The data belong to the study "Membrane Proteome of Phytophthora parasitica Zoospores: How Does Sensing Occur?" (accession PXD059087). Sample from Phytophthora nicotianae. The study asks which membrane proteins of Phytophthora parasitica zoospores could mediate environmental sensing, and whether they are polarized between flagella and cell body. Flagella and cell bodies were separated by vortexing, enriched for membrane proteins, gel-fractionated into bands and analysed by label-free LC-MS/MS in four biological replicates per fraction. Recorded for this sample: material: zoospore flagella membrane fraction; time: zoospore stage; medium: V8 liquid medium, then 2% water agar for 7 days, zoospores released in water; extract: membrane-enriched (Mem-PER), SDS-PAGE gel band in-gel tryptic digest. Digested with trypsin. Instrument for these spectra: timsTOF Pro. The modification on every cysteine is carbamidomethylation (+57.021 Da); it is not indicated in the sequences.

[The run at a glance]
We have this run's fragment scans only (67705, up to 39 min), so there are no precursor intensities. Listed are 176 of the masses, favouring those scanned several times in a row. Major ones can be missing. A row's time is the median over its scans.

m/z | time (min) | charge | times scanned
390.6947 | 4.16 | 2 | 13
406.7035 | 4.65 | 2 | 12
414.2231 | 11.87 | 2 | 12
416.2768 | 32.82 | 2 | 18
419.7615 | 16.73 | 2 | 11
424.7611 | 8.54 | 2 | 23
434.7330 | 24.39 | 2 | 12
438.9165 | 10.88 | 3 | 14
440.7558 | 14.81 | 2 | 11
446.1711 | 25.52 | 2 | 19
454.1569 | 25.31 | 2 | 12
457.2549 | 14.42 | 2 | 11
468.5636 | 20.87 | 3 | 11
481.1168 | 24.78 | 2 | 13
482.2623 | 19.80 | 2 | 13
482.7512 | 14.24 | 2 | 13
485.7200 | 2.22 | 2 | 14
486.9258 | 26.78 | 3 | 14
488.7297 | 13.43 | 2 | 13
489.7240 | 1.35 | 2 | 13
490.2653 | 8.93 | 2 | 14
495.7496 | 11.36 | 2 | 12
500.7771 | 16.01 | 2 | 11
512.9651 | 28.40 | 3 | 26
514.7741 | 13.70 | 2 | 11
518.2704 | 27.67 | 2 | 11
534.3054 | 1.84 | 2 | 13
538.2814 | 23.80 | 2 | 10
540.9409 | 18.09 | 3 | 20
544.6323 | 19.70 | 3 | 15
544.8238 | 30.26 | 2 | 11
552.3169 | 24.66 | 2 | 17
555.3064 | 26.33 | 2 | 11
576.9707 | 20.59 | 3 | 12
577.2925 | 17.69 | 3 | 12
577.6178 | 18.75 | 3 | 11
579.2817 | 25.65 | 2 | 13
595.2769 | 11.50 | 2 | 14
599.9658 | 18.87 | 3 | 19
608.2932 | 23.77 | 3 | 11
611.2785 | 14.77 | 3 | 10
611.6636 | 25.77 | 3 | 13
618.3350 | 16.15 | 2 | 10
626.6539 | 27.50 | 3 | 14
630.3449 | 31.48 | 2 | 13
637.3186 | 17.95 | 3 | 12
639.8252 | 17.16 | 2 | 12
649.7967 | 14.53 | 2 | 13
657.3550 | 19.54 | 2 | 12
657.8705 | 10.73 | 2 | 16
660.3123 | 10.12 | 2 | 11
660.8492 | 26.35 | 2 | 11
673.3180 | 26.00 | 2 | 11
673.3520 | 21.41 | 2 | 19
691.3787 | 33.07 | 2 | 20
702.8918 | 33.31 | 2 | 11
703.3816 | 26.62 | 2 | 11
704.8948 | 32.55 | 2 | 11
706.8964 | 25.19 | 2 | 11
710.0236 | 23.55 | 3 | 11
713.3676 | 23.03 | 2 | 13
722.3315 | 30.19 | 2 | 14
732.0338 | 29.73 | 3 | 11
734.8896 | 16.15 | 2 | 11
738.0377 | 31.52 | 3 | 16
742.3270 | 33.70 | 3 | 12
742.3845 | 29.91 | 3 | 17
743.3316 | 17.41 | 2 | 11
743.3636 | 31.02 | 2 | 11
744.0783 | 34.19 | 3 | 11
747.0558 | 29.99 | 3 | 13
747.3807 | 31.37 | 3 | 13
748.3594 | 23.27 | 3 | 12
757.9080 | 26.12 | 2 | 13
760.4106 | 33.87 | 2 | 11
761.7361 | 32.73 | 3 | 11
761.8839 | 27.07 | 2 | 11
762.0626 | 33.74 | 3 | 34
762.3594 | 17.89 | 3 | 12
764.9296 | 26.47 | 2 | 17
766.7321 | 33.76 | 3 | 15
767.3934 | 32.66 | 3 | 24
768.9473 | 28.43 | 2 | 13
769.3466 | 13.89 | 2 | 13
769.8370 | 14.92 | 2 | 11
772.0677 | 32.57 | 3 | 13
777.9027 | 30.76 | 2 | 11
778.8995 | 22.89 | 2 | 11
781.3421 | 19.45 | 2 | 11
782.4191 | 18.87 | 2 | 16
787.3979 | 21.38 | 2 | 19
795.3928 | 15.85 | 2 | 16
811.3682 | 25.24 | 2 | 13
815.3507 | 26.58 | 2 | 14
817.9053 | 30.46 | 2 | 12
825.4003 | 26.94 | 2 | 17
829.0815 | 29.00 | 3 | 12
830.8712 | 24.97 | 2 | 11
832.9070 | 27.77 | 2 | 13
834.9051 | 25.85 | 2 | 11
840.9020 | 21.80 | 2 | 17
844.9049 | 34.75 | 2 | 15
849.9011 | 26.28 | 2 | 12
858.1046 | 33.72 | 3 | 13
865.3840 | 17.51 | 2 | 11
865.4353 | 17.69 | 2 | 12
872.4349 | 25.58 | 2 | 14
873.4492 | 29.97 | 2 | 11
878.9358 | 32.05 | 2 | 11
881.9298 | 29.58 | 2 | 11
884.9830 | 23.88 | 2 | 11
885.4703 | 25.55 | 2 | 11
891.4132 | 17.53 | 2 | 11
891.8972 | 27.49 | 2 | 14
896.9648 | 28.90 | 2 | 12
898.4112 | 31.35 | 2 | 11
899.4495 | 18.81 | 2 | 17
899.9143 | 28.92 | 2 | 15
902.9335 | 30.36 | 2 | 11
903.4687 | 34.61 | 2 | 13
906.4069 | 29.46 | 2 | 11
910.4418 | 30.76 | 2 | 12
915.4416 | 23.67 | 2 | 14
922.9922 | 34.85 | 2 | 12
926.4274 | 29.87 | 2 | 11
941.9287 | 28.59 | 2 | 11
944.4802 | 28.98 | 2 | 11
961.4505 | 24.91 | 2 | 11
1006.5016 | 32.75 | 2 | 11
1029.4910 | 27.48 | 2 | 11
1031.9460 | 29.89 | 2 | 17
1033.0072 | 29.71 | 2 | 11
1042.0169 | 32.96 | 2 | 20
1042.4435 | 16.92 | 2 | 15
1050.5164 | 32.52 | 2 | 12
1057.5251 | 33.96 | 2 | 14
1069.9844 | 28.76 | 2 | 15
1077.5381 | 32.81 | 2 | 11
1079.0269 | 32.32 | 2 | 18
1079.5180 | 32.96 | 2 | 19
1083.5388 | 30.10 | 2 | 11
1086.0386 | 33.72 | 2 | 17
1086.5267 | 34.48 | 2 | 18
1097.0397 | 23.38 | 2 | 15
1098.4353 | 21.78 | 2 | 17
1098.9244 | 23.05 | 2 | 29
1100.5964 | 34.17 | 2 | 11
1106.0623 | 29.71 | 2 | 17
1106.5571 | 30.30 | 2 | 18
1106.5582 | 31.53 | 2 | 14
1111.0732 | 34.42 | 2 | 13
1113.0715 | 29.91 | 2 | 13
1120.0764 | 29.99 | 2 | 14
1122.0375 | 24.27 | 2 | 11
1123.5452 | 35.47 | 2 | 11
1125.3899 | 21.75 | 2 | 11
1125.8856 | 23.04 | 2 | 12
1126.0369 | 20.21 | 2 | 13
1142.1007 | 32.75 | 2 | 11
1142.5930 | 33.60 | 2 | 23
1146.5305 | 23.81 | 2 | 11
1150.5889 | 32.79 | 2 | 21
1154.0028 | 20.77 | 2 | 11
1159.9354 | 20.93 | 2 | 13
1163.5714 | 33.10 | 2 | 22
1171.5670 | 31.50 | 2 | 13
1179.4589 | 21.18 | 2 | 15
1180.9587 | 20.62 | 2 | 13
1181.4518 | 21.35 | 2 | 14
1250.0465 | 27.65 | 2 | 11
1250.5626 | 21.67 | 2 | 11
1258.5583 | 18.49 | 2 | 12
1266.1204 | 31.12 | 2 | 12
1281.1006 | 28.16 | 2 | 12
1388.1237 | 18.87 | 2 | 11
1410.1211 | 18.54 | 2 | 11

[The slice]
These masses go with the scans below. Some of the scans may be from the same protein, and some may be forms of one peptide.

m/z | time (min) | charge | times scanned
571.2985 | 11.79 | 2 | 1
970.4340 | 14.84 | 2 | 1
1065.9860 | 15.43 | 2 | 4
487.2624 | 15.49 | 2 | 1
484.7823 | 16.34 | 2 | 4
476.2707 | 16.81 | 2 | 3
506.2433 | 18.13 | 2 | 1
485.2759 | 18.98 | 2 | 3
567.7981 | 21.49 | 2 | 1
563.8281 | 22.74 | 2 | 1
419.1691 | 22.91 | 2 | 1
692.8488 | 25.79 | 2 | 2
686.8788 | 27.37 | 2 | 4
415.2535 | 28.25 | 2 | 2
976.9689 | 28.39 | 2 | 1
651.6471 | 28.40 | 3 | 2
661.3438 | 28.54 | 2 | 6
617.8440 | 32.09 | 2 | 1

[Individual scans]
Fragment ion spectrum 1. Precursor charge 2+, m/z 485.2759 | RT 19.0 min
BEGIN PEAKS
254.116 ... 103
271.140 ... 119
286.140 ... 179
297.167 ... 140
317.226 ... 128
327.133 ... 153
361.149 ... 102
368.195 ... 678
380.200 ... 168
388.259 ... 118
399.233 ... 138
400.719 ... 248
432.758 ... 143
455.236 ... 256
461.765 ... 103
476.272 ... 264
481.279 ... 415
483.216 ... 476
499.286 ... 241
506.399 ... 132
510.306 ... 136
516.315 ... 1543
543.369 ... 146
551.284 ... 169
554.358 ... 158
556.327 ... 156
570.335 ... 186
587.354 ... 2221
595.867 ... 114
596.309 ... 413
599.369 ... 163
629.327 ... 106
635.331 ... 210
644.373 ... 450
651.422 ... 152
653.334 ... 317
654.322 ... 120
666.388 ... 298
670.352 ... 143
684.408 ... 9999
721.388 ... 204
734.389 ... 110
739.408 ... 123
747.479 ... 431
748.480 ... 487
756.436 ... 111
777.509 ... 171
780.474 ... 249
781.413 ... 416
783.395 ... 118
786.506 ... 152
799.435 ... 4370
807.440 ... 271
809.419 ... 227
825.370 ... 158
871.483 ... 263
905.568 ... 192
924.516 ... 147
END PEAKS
Possible sequences:
1. GLN(deam)PAQAIGK (prob. 99%)
Assigned peaks: y3 317.226, y4 388.259, y5 516.315, y6 587.354, y7 684.408, y8 799.435, b3 286.140, b7 653.334, y5-NH3 499.286, y6-NH3 570.335, p-H2O 2+ 476.272, internal AQA 271.140, internal PAQA 368.195, internal PAQAI 481.279

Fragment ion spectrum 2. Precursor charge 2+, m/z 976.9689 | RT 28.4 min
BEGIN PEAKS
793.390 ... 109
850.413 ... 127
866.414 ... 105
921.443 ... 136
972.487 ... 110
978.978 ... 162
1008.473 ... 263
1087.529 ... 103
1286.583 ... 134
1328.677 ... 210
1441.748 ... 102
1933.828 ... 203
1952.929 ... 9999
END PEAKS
Possible sequences:
1. TSCYLAGLDCHTLGISGK (prob. 60%)
2. anything else (prob. 40%)
Assigned peaks: y9 972.487, y10 1087.529, y13 1328.677, y14 1441.748, b8 866.414, p 1952.929

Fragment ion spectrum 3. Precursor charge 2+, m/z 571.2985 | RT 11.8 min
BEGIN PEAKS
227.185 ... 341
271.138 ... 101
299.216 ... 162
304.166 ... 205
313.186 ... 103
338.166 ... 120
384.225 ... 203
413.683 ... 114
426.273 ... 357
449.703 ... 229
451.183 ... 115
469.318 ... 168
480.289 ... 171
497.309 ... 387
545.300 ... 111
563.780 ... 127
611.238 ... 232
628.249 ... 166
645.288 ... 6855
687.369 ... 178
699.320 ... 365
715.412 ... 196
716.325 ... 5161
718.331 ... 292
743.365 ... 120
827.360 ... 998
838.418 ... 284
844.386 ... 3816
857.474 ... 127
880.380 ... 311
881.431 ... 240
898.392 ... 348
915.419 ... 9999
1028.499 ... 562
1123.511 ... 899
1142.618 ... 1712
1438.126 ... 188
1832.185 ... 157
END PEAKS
Possible sequences:
1. LLAEDPGAAER (prob. 60%)
2. anything else (prob. 40%)
Assigned peaks: y2 304.166, y8 844.386, y9 915.419, y10 1028.499, b9 838.418, y8-NH3 827.360, y8-H2O 2+ 413.683, y9-NH3 898.392, y9-NH3 2+ 449.703

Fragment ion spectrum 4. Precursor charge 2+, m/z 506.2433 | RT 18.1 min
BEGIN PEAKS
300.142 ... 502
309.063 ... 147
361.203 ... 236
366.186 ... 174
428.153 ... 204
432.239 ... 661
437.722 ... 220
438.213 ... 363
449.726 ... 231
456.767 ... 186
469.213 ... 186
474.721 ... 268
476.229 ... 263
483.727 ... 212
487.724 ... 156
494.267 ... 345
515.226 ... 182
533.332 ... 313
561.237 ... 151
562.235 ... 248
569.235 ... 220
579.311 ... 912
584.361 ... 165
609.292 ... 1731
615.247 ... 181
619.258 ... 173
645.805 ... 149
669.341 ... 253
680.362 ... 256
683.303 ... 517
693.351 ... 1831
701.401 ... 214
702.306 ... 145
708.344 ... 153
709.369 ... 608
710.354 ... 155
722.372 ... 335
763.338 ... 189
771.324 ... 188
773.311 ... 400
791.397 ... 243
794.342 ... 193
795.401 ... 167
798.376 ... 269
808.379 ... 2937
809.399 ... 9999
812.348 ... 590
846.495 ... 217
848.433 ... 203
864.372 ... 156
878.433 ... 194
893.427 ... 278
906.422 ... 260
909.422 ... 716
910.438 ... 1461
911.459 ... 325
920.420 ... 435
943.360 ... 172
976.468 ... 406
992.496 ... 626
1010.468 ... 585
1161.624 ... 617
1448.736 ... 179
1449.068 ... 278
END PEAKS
Possible sequences:
1. DSSIDAFEK (prob. 35%)
2. anything else (prob. 65%)
Assigned peaks: y4 494.267, y5 609.292, y6 722.372, y7 809.399, y7-H2O 791.397, y8-H2O 878.433

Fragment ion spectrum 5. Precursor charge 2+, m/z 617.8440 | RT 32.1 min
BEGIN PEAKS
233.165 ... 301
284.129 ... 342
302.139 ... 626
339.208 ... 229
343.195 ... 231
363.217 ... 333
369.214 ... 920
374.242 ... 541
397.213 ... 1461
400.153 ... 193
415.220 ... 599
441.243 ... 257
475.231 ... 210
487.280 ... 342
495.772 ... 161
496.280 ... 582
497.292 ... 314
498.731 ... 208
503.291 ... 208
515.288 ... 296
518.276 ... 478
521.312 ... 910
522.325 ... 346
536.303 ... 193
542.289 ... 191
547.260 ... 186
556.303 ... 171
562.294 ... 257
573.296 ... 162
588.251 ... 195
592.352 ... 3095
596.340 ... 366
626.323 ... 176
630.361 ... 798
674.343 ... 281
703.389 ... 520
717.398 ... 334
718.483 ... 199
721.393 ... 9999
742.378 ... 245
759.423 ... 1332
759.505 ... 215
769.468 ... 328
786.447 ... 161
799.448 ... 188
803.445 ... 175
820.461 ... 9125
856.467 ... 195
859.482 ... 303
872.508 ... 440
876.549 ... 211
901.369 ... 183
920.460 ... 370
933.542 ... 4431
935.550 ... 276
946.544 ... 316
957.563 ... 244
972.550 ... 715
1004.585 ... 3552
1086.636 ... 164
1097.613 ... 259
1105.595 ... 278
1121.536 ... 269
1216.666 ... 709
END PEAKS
Possible sequences:
1. ETALVEAFNLK (prob. 99%)
Assigned peaks: y3 374.242, y4 521.312, y5 592.352, y6 721.393, y7 820.461, y8 933.542, y9 1004.585, b3 302.139, b4 415.220, y6-H2O 703.389, b3-H2O 284.129, b4-H2O 397.213, b5-H2O 496.280

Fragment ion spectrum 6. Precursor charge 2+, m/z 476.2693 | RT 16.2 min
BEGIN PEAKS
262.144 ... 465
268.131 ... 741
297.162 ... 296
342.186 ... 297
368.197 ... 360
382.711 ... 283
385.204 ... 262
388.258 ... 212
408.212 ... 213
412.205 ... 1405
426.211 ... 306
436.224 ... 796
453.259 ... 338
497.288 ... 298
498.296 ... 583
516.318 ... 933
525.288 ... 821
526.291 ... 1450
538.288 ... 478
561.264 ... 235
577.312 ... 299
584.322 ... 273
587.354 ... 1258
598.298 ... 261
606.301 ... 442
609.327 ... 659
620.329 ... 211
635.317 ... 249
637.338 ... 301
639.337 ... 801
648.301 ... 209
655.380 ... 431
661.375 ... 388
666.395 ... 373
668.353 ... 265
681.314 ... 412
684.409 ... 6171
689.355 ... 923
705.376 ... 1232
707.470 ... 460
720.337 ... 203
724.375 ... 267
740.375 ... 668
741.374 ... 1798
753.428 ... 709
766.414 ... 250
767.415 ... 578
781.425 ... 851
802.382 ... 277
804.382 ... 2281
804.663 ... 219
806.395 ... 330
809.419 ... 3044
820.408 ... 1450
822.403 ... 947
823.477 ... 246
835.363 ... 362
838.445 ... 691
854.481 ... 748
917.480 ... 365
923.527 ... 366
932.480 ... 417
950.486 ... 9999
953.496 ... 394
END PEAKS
Compared with scan 1, the neutral mass is about 18.01 Da lighter. The peaks in common include that scan's y4, y5, y6 and y7. Moved by the same mass: that scan's b3 to 268.131, b7 to 635.317, y8 to 781.425.
Possible sequences:
1. GLN(-nh3)PAQAIGK (prob. 75%)
2. anything else (prob. 25%)
Assigned peaks: y4 388.258, y5 516.318, y6 587.354, y7 684.409, y8 781.425, b3 268.131, b5 436.224, b7 635.317, internal PAQA 368.197

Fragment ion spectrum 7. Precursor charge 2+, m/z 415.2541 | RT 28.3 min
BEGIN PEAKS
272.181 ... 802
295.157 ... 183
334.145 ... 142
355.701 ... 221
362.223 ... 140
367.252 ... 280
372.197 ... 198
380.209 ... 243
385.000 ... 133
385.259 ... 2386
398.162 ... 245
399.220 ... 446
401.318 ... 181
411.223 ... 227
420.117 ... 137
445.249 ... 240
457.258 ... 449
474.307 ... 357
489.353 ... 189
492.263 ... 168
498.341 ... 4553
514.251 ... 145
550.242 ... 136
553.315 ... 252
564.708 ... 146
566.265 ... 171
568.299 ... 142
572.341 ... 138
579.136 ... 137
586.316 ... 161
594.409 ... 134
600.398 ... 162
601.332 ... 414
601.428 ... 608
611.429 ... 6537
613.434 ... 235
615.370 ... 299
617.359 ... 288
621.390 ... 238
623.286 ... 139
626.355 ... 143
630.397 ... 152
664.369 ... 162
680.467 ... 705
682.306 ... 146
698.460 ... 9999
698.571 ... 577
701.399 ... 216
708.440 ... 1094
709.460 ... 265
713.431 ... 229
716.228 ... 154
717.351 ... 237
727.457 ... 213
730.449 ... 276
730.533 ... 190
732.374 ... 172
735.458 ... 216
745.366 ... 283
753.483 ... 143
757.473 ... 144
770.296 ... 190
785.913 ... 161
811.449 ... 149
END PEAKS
Possible sequences:
1. MSLLLPR (prob. 95%)
Assigned peaks: y3 385.259, y4 498.341, y5 611.429, y6 698.460, b4 445.249, y5-NH3 594.409

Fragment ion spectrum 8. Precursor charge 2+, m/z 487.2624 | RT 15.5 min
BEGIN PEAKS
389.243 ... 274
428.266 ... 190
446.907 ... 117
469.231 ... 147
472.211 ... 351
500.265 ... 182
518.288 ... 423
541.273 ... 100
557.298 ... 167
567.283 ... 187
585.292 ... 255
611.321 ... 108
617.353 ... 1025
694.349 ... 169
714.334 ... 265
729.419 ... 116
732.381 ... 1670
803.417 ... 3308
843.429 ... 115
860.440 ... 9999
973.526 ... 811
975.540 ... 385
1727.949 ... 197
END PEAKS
Possible sequences:
1. IGADVEIEK (prob. 99%)
Assigned peaks: y3 389.243, y4 518.288, y5 617.353, y6 732.381, y7 803.417, y8 860.440, b6 585.292, b6-H2O 567.283, a6 557.298, p 973.526

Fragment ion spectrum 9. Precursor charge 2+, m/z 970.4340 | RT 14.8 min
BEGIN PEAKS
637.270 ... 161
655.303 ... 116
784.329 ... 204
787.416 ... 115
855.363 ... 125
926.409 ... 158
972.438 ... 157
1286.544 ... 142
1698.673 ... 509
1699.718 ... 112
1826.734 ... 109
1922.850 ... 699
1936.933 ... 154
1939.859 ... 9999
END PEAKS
Possible sequences:
1. IQGGGNQSSGQAAFGNMCR (prob. 90%)
Assigned peaks: y6 784.329, y7 855.363, y8 926.409, y18 1826.734, b7 655.303, p 1939.859

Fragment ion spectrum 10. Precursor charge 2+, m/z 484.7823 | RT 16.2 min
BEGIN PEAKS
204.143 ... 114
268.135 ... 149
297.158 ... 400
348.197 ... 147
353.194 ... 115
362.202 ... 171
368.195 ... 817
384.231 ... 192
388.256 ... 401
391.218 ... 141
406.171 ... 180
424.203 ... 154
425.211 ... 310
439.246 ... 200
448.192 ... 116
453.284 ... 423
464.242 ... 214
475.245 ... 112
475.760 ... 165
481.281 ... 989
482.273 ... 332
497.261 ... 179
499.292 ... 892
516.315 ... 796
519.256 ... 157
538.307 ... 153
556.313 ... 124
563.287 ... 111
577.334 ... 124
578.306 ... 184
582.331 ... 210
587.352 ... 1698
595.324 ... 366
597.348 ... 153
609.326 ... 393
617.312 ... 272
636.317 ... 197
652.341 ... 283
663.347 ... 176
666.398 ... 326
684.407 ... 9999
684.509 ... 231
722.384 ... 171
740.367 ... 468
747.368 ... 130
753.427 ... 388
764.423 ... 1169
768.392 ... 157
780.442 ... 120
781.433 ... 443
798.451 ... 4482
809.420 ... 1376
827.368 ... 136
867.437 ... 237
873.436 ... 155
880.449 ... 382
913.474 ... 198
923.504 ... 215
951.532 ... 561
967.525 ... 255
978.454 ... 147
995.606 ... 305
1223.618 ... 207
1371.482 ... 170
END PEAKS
Against scan 1, the neutral mass is about 0.99 Da lighter. The peaks in common include that scan's y4, y5, y6 and y7. Shifted by that mass: scan 1's b7 to 652.341, y8 to 798.451.
Possible sequences:
1. GLNPAQAIGK (prob. 99%)
Assigned peaks: y4 388.256, y5 516.315, y6 587.352, y7 684.407, y8 798.451, b7 652.341, y5-NH3 499.292, y8-NH3 2+ 391.218, internal PAQ 297.158, internal PAQA 368.195, internal PAQAI 481.281

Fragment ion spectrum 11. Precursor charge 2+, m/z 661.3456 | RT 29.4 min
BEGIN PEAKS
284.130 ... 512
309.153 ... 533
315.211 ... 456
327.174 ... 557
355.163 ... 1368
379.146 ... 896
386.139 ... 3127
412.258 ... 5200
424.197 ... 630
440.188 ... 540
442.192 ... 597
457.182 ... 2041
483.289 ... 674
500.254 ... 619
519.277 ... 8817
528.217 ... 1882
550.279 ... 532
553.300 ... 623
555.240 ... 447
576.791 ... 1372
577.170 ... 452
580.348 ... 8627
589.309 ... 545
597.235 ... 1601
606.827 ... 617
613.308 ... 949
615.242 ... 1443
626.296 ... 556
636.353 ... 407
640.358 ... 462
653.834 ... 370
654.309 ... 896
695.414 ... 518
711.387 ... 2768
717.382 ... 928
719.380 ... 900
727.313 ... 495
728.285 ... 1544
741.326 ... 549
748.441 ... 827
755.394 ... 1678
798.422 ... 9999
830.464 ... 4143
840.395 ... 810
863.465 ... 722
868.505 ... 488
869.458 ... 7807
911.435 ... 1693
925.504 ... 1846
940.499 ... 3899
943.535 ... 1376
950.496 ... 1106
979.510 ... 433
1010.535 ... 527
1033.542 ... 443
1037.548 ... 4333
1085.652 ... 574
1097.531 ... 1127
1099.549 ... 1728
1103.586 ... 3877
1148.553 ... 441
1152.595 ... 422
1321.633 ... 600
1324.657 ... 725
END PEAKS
Possible sequences:
1. FACLLQEEIAK (prob. 90%)
Assigned peaks: y5 589.309, y6 717.382, y7 830.464, y8 943.535, y9 1103.586, b3 379.146

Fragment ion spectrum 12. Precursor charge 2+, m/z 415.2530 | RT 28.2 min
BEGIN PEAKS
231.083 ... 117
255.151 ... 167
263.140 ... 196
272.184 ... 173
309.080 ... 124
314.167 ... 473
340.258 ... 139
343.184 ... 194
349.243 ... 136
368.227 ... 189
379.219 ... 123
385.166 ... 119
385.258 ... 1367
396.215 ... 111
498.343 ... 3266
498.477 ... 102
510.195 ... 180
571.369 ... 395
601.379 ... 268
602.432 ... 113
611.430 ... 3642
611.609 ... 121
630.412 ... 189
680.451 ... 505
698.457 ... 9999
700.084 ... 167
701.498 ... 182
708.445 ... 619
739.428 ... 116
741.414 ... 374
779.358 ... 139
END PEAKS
The same precursor as scan 7 and at about the same time. Shared peaks include scan 7's y3, y4, y5 and y6.
Possible sequences:
1. MSLLLPR (prob. 99%)
Assigned peaks: y3 385.258, y4 498.343, y5 611.430, y6 698.457, y3-NH3 368.227, y6-H2O 680.451, internal LLL 340.258

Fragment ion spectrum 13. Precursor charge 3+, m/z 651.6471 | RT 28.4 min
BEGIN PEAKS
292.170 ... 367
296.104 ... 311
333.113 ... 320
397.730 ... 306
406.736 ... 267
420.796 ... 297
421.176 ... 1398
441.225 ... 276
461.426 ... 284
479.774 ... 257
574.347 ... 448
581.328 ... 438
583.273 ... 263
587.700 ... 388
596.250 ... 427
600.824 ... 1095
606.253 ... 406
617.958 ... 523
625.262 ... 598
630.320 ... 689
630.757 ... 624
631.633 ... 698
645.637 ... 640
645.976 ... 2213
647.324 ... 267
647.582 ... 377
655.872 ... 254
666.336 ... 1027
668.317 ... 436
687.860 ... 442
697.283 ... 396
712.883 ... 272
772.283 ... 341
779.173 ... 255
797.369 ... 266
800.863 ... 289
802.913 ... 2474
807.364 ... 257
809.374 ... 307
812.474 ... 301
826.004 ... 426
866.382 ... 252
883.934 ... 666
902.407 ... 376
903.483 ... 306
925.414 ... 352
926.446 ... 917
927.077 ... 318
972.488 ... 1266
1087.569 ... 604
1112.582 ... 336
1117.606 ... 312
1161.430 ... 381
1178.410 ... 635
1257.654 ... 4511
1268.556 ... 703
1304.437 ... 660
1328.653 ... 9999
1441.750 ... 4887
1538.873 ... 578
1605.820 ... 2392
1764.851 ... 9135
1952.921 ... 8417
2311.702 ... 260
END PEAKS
Possible sequences:
1. TSCYLAGLDCHTLGISGK (prob. 90%)
Assigned peaks: y6 574.347, y8 812.474, y8 2+ 406.736, y9 972.488, y13 1328.653, y14 1441.750, y15 2+ 802.913, y16 1764.851, y17 2+ 926.446, b5 625.262, y8-H2O 2+ 397.730, b11-H2O 2+ 630.757, b16-H2O 2+ 866.382, p-H2O 3+ 645.637, p-NH3 3+ 645.976, p 1952.921

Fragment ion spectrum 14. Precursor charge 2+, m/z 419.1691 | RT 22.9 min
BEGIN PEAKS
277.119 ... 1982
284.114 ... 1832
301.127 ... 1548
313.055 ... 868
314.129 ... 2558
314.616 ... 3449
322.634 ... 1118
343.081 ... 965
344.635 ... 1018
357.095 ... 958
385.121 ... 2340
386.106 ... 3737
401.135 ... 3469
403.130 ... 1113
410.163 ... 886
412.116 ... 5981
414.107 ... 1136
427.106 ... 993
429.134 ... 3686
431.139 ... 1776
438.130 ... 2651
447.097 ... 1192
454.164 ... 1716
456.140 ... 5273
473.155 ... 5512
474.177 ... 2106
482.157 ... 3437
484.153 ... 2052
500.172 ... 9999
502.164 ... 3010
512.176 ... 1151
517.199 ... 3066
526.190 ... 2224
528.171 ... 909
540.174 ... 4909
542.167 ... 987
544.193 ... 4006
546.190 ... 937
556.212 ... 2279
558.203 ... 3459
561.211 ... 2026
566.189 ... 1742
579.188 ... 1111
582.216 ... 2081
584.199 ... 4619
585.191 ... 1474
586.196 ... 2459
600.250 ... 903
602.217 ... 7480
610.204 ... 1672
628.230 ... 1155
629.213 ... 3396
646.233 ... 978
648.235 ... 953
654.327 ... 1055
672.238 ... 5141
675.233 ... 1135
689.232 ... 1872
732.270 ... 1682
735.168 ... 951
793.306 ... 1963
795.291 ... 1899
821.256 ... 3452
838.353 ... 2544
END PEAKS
Possible sequences: no reliable match

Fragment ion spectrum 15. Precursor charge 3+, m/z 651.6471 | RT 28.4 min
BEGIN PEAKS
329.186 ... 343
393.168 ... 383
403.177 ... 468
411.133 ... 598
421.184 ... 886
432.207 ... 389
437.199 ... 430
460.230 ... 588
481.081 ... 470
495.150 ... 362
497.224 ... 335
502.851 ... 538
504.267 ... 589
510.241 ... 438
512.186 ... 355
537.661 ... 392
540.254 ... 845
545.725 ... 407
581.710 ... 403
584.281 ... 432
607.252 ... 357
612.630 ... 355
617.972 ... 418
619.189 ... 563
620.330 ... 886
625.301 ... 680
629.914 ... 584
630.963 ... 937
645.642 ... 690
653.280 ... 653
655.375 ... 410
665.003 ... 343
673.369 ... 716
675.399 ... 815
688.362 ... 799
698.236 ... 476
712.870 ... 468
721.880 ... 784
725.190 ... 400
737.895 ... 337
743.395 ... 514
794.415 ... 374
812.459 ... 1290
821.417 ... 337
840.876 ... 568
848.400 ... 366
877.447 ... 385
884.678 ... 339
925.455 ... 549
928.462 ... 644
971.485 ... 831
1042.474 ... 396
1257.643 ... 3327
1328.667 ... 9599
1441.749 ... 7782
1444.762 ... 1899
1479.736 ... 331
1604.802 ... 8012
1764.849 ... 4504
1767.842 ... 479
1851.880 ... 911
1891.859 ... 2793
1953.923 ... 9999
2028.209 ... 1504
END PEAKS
Same precursor as scan 13 and at about the same time. Shared peaks include scan 13's y8, y13, y14 and y16.
Possible sequences:
1. TSCYLAGLDCHTLGISGK (prob. 90%)
Assigned peaks: y7 675.399, y8 812.459, y12 1257.643, y13 1328.667, y14 1441.749, y15 1604.802, y16 1764.849, y17 1851.880, b4 512.186, y14-NH3 2+ 712.870, b5-H2O 607.252, b8-H2O 848.400, p-H2O 3+ 645.642, internal SCY 411.133

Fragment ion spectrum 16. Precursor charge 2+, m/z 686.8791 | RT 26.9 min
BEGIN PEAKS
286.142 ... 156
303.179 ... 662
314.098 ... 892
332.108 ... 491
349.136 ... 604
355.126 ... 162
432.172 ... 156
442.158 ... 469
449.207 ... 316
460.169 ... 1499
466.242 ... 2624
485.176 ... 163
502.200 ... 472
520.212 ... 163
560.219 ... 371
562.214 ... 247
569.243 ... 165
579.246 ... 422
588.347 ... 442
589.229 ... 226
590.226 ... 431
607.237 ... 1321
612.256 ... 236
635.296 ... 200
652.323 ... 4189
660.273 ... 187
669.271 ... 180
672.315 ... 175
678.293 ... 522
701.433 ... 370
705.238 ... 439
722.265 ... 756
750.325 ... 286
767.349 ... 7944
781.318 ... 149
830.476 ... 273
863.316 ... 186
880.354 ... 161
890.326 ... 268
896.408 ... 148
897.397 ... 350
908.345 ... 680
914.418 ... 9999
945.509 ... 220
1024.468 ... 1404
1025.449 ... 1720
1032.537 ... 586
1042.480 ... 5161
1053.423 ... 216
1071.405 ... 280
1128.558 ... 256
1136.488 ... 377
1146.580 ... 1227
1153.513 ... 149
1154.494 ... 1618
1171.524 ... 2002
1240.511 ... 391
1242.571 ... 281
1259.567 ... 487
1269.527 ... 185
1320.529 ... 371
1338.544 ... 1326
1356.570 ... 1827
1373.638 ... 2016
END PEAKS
Possible sequences:
1. LINSDEIQSVVR (prob. 90%)
Assigned peaks: y5 588.347, y6 701.433, y7 830.476, y8 945.509, y9 1032.537, y10 1146.580, y10-H2O 1128.558
Likely co-fragmented peptide: DSEQFDWYQR, charge 2, m/z 687.29; its peaks: y2 303.179, b3 332.108, b4 460.169, y3 466.242, b5 607.237, y4 652.323, b6 722.265, y5 767.349, b7 908.345, y6 914.418, y7 1042.480, b8 1071.405, y8 1171.524

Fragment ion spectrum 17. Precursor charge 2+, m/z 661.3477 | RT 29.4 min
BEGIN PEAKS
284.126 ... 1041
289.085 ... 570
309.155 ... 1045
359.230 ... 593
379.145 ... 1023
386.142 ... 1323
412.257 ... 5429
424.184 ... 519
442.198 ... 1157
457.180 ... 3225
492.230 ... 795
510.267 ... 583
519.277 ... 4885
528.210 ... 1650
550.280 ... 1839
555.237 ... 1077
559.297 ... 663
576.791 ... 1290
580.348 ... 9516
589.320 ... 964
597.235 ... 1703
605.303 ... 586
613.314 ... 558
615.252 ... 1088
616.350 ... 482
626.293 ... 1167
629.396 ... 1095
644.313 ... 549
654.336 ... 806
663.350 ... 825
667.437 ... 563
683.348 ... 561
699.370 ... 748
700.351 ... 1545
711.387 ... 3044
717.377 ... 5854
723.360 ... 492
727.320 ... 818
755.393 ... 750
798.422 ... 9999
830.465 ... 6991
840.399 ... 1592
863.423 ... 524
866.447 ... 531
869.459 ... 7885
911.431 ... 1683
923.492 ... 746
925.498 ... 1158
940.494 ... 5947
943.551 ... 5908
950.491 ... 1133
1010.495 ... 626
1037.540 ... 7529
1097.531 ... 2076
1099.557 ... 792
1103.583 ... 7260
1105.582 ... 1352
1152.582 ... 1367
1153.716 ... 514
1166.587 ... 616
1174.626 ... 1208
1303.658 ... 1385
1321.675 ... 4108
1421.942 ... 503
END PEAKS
Same precursor as scan 11 and at about the same time. Recurring here: that scan's b3, y5, y6, y7, y8 and y9.
Possible sequences:
1. FACLLQEEIAK (prob. 99%)
Assigned peaks: y5 589.320, y6 717.377, y7 830.465, y8 943.551, y9 1103.583, y10 1174.626, b3 379.145, b4 492.230, y6-H2O 699.370, y6-NH3 700.351

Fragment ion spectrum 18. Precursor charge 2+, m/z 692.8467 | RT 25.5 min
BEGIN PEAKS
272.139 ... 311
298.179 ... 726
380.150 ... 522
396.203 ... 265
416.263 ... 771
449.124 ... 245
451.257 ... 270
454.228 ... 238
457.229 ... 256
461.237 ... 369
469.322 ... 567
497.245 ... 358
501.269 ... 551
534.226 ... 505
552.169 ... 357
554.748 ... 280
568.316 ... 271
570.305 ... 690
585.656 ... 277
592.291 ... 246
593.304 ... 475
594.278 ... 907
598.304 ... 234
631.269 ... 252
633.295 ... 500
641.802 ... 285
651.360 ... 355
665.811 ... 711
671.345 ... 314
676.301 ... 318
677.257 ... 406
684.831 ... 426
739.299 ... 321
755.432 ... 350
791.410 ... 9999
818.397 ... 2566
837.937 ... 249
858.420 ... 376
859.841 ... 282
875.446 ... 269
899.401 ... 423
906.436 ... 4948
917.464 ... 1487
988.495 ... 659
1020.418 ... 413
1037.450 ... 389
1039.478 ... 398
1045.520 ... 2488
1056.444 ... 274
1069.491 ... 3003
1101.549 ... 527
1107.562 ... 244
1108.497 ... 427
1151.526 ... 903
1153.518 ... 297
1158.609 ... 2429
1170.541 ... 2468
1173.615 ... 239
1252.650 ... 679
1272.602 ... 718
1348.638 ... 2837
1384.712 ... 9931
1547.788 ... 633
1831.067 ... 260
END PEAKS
Possible sequences:
1. LTTYDPYDGALR (prob. 90%)
Assigned peaks: y4 416.263, y7 791.410, y7 2+ 396.203, y8 906.436, y9 1069.491, y10 1170.541, b5 594.278, y10-NH3 1153.518, b3-H2O 298.179, b4-H2O 461.237

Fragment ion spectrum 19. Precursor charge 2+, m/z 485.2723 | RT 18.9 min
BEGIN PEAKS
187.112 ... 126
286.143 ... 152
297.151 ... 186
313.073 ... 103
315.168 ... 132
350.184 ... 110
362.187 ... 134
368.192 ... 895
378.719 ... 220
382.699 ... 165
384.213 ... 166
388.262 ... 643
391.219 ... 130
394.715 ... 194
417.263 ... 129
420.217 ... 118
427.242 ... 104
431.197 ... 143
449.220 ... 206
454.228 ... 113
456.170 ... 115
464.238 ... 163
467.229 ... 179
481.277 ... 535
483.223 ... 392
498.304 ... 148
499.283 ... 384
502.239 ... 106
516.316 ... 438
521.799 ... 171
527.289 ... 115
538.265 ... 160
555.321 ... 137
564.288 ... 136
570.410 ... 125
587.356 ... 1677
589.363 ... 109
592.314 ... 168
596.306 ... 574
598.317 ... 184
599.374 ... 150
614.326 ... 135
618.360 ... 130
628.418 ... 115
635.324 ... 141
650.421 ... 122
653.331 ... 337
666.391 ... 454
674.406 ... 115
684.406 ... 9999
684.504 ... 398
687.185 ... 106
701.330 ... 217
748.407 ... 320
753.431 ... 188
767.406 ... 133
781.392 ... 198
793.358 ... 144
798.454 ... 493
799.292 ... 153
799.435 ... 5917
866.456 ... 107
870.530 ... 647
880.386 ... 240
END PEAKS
The same precursor as scan 1 and at about the same time. The peaks in common include scan 1's b3, b7, y4, y5, y6, y7 and y8.
Possible sequences:
1. GLN(deam)PAQAIGK (prob. 95%)
Assigned peaks: y4 388.262, y5 516.316, y6 587.356, y7 684.406, y8 799.435, b3 286.143, b5 454.228, b7 653.331, y2-NH3 187.112, y5-NH3 499.283, b6-H2O 564.288, b7-H2O 635.324, b8-H2O 748.407, internal PAQAI 481.277

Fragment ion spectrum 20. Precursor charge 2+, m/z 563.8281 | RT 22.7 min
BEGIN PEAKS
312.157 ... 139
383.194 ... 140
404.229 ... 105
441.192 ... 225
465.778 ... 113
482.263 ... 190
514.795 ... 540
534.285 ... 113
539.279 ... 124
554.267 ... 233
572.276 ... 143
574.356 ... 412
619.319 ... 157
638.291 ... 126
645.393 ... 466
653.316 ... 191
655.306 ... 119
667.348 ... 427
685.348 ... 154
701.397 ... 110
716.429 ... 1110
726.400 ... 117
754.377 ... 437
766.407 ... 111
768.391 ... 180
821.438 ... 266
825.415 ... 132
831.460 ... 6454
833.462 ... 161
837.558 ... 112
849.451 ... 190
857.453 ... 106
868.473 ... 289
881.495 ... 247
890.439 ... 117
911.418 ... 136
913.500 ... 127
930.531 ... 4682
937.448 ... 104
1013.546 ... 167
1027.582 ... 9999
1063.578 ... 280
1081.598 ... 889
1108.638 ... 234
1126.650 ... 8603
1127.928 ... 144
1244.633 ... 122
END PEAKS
Possible sequences:
1. VPVDAANSLIK (prob. 99%)
Assigned peaks: y5 574.356, y6 645.393, y7 716.429, y8 831.460, y9 930.531, y10 1027.582, b5 482.263, b7 667.348, b8 754.377, y9-NH3 913.500, b9-H2O 849.451, p 1126.650, internal PVD 312.157, internal PVDA 383.194

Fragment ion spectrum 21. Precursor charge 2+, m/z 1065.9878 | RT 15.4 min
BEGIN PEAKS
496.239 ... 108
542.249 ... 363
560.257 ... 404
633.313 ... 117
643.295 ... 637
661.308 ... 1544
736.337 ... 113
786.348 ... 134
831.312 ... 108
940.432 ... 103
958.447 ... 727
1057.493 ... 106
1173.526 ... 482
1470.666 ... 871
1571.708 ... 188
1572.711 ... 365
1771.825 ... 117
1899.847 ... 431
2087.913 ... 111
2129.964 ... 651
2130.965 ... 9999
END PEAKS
Possible sequences: unknown

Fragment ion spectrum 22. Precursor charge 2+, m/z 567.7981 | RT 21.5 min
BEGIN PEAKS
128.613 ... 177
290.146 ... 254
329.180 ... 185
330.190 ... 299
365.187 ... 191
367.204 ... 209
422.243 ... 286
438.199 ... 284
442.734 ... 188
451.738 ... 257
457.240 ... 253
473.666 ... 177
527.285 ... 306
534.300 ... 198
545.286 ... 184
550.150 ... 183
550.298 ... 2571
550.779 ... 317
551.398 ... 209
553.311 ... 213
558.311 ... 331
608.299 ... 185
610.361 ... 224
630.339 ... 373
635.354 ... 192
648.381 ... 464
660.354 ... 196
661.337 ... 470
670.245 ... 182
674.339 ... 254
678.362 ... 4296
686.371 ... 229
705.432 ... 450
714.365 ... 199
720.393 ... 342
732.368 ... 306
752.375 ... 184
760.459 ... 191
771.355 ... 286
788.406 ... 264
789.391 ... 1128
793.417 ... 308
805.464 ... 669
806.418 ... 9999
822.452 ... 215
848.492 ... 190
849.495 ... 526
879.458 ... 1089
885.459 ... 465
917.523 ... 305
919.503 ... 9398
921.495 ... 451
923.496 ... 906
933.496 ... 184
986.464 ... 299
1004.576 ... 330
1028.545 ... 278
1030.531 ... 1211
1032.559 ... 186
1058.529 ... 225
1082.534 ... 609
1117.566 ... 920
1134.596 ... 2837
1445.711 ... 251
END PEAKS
Possible sequences:
1. SQIQQFIDR (prob. 99%)
Assigned peaks: y2 290.146, y4 550.298, y5 678.362, y6 806.418, y7 919.503, b3 329.180, b4 457.240, b6 732.368, y5-H2O 660.354, y5-NH3 661.337, y6-H2O 788.406, y6-NH3 789.391, y7-NH3 2+ 451.738, y8-NH3 1030.531, b6-H2O 714.365, p 1134.596

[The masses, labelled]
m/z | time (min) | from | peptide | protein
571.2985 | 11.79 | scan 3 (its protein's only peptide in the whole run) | LLAEDPGAAER (uncertain) | FAR1 domain-containing protein (W2JMK2), if the peptide is right (rests on one peptide)
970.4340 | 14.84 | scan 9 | IQGGGNQSSGQAAFGNMCR | 60S ribosomal protein L4-1 (W2ML05)
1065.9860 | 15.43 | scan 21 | unknown | -
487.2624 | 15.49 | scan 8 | IGADVEIEK | 60S ribosomal protein L4-1 (W2ML05)
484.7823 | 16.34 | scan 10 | GLNPAQAIGK | Succinate dehydrogenase [ubiquinone] iron-sulfur subunit, mitochondrial (A0A0W8CSB2)
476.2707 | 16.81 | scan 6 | GLN(-nh3)PAQAIGK (uncertain) | Succinate dehydrogenase [ubiquinone] iron-sulfur subunit, mitochondrial (A0A0W8CSB2), if the peptide is right
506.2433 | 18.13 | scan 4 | DSSIDAFEK (only a guess) | Penicillin-binding protein 4 (A0A0W8AYA8), if the peptide is right
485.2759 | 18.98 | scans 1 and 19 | GLN(deam)PAQAIGK | Succinate dehydrogenase [ubiquinone] iron-sulfur subunit, mitochondrial (A0A0W8CSB2)
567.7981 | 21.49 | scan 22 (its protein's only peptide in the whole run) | SQIQQFIDR | Uncharacterized protein (W2I1H7) (rests on one peptide)
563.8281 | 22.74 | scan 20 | VPVDAANSLIK | Guanylyl cyclase inhibitory protein (A0A0W8DA49)
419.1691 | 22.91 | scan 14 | unknown | -
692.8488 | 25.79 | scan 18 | LTTYDPYDGALR | Penicillin-binding protein 4 (A0A0W8AYA8)
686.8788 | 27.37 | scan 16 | LINSDEIQSVVR | 60S ribosomal protein L4-1 (W2ML05)
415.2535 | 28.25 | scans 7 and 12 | MSLLLPR | Uncharacterized protein (W2P710)
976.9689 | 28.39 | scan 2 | TSCYLAGLDCHTLGISGK (uncertain) | Uncharacterized protein (W2P710), if the peptide is right
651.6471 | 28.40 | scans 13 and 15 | TSCYLAGLDCHTLGISGK | Uncharacterized protein (W2P710)
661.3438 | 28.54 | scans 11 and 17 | FACLLQEEIAK | Guanylyl cyclase inhibitory protein (A0A0W8DA49)
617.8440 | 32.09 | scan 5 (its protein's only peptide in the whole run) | ETALVEAFNLK | Tetratricopeptide repeat protein 30A (W2KU81) (rests on one peptide)

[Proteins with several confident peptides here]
- Scans 7, 12, 13 and 15: 2 peptides of Uncharacterized protein (L914_00328, W2P710). These scans cover residues 183-189 and 429-446 of its 745 residues. Scan 2 may belong here too.
- Scans 8, 9 and 16: 3 peptides of 60S ribosomal protein L4-1 (AM587_10014939, W2ML05). These scans cover residues 84-102, 179-187 and 297-308 of its 387 residues.
- Scans 11, 17 and 20: 2 peptides of Guanylyl cyclase inhibitory protein (AM588_10010354, A0A0W8DA49). These scans cover residues 323-333 and 338-348 of its 469 residues.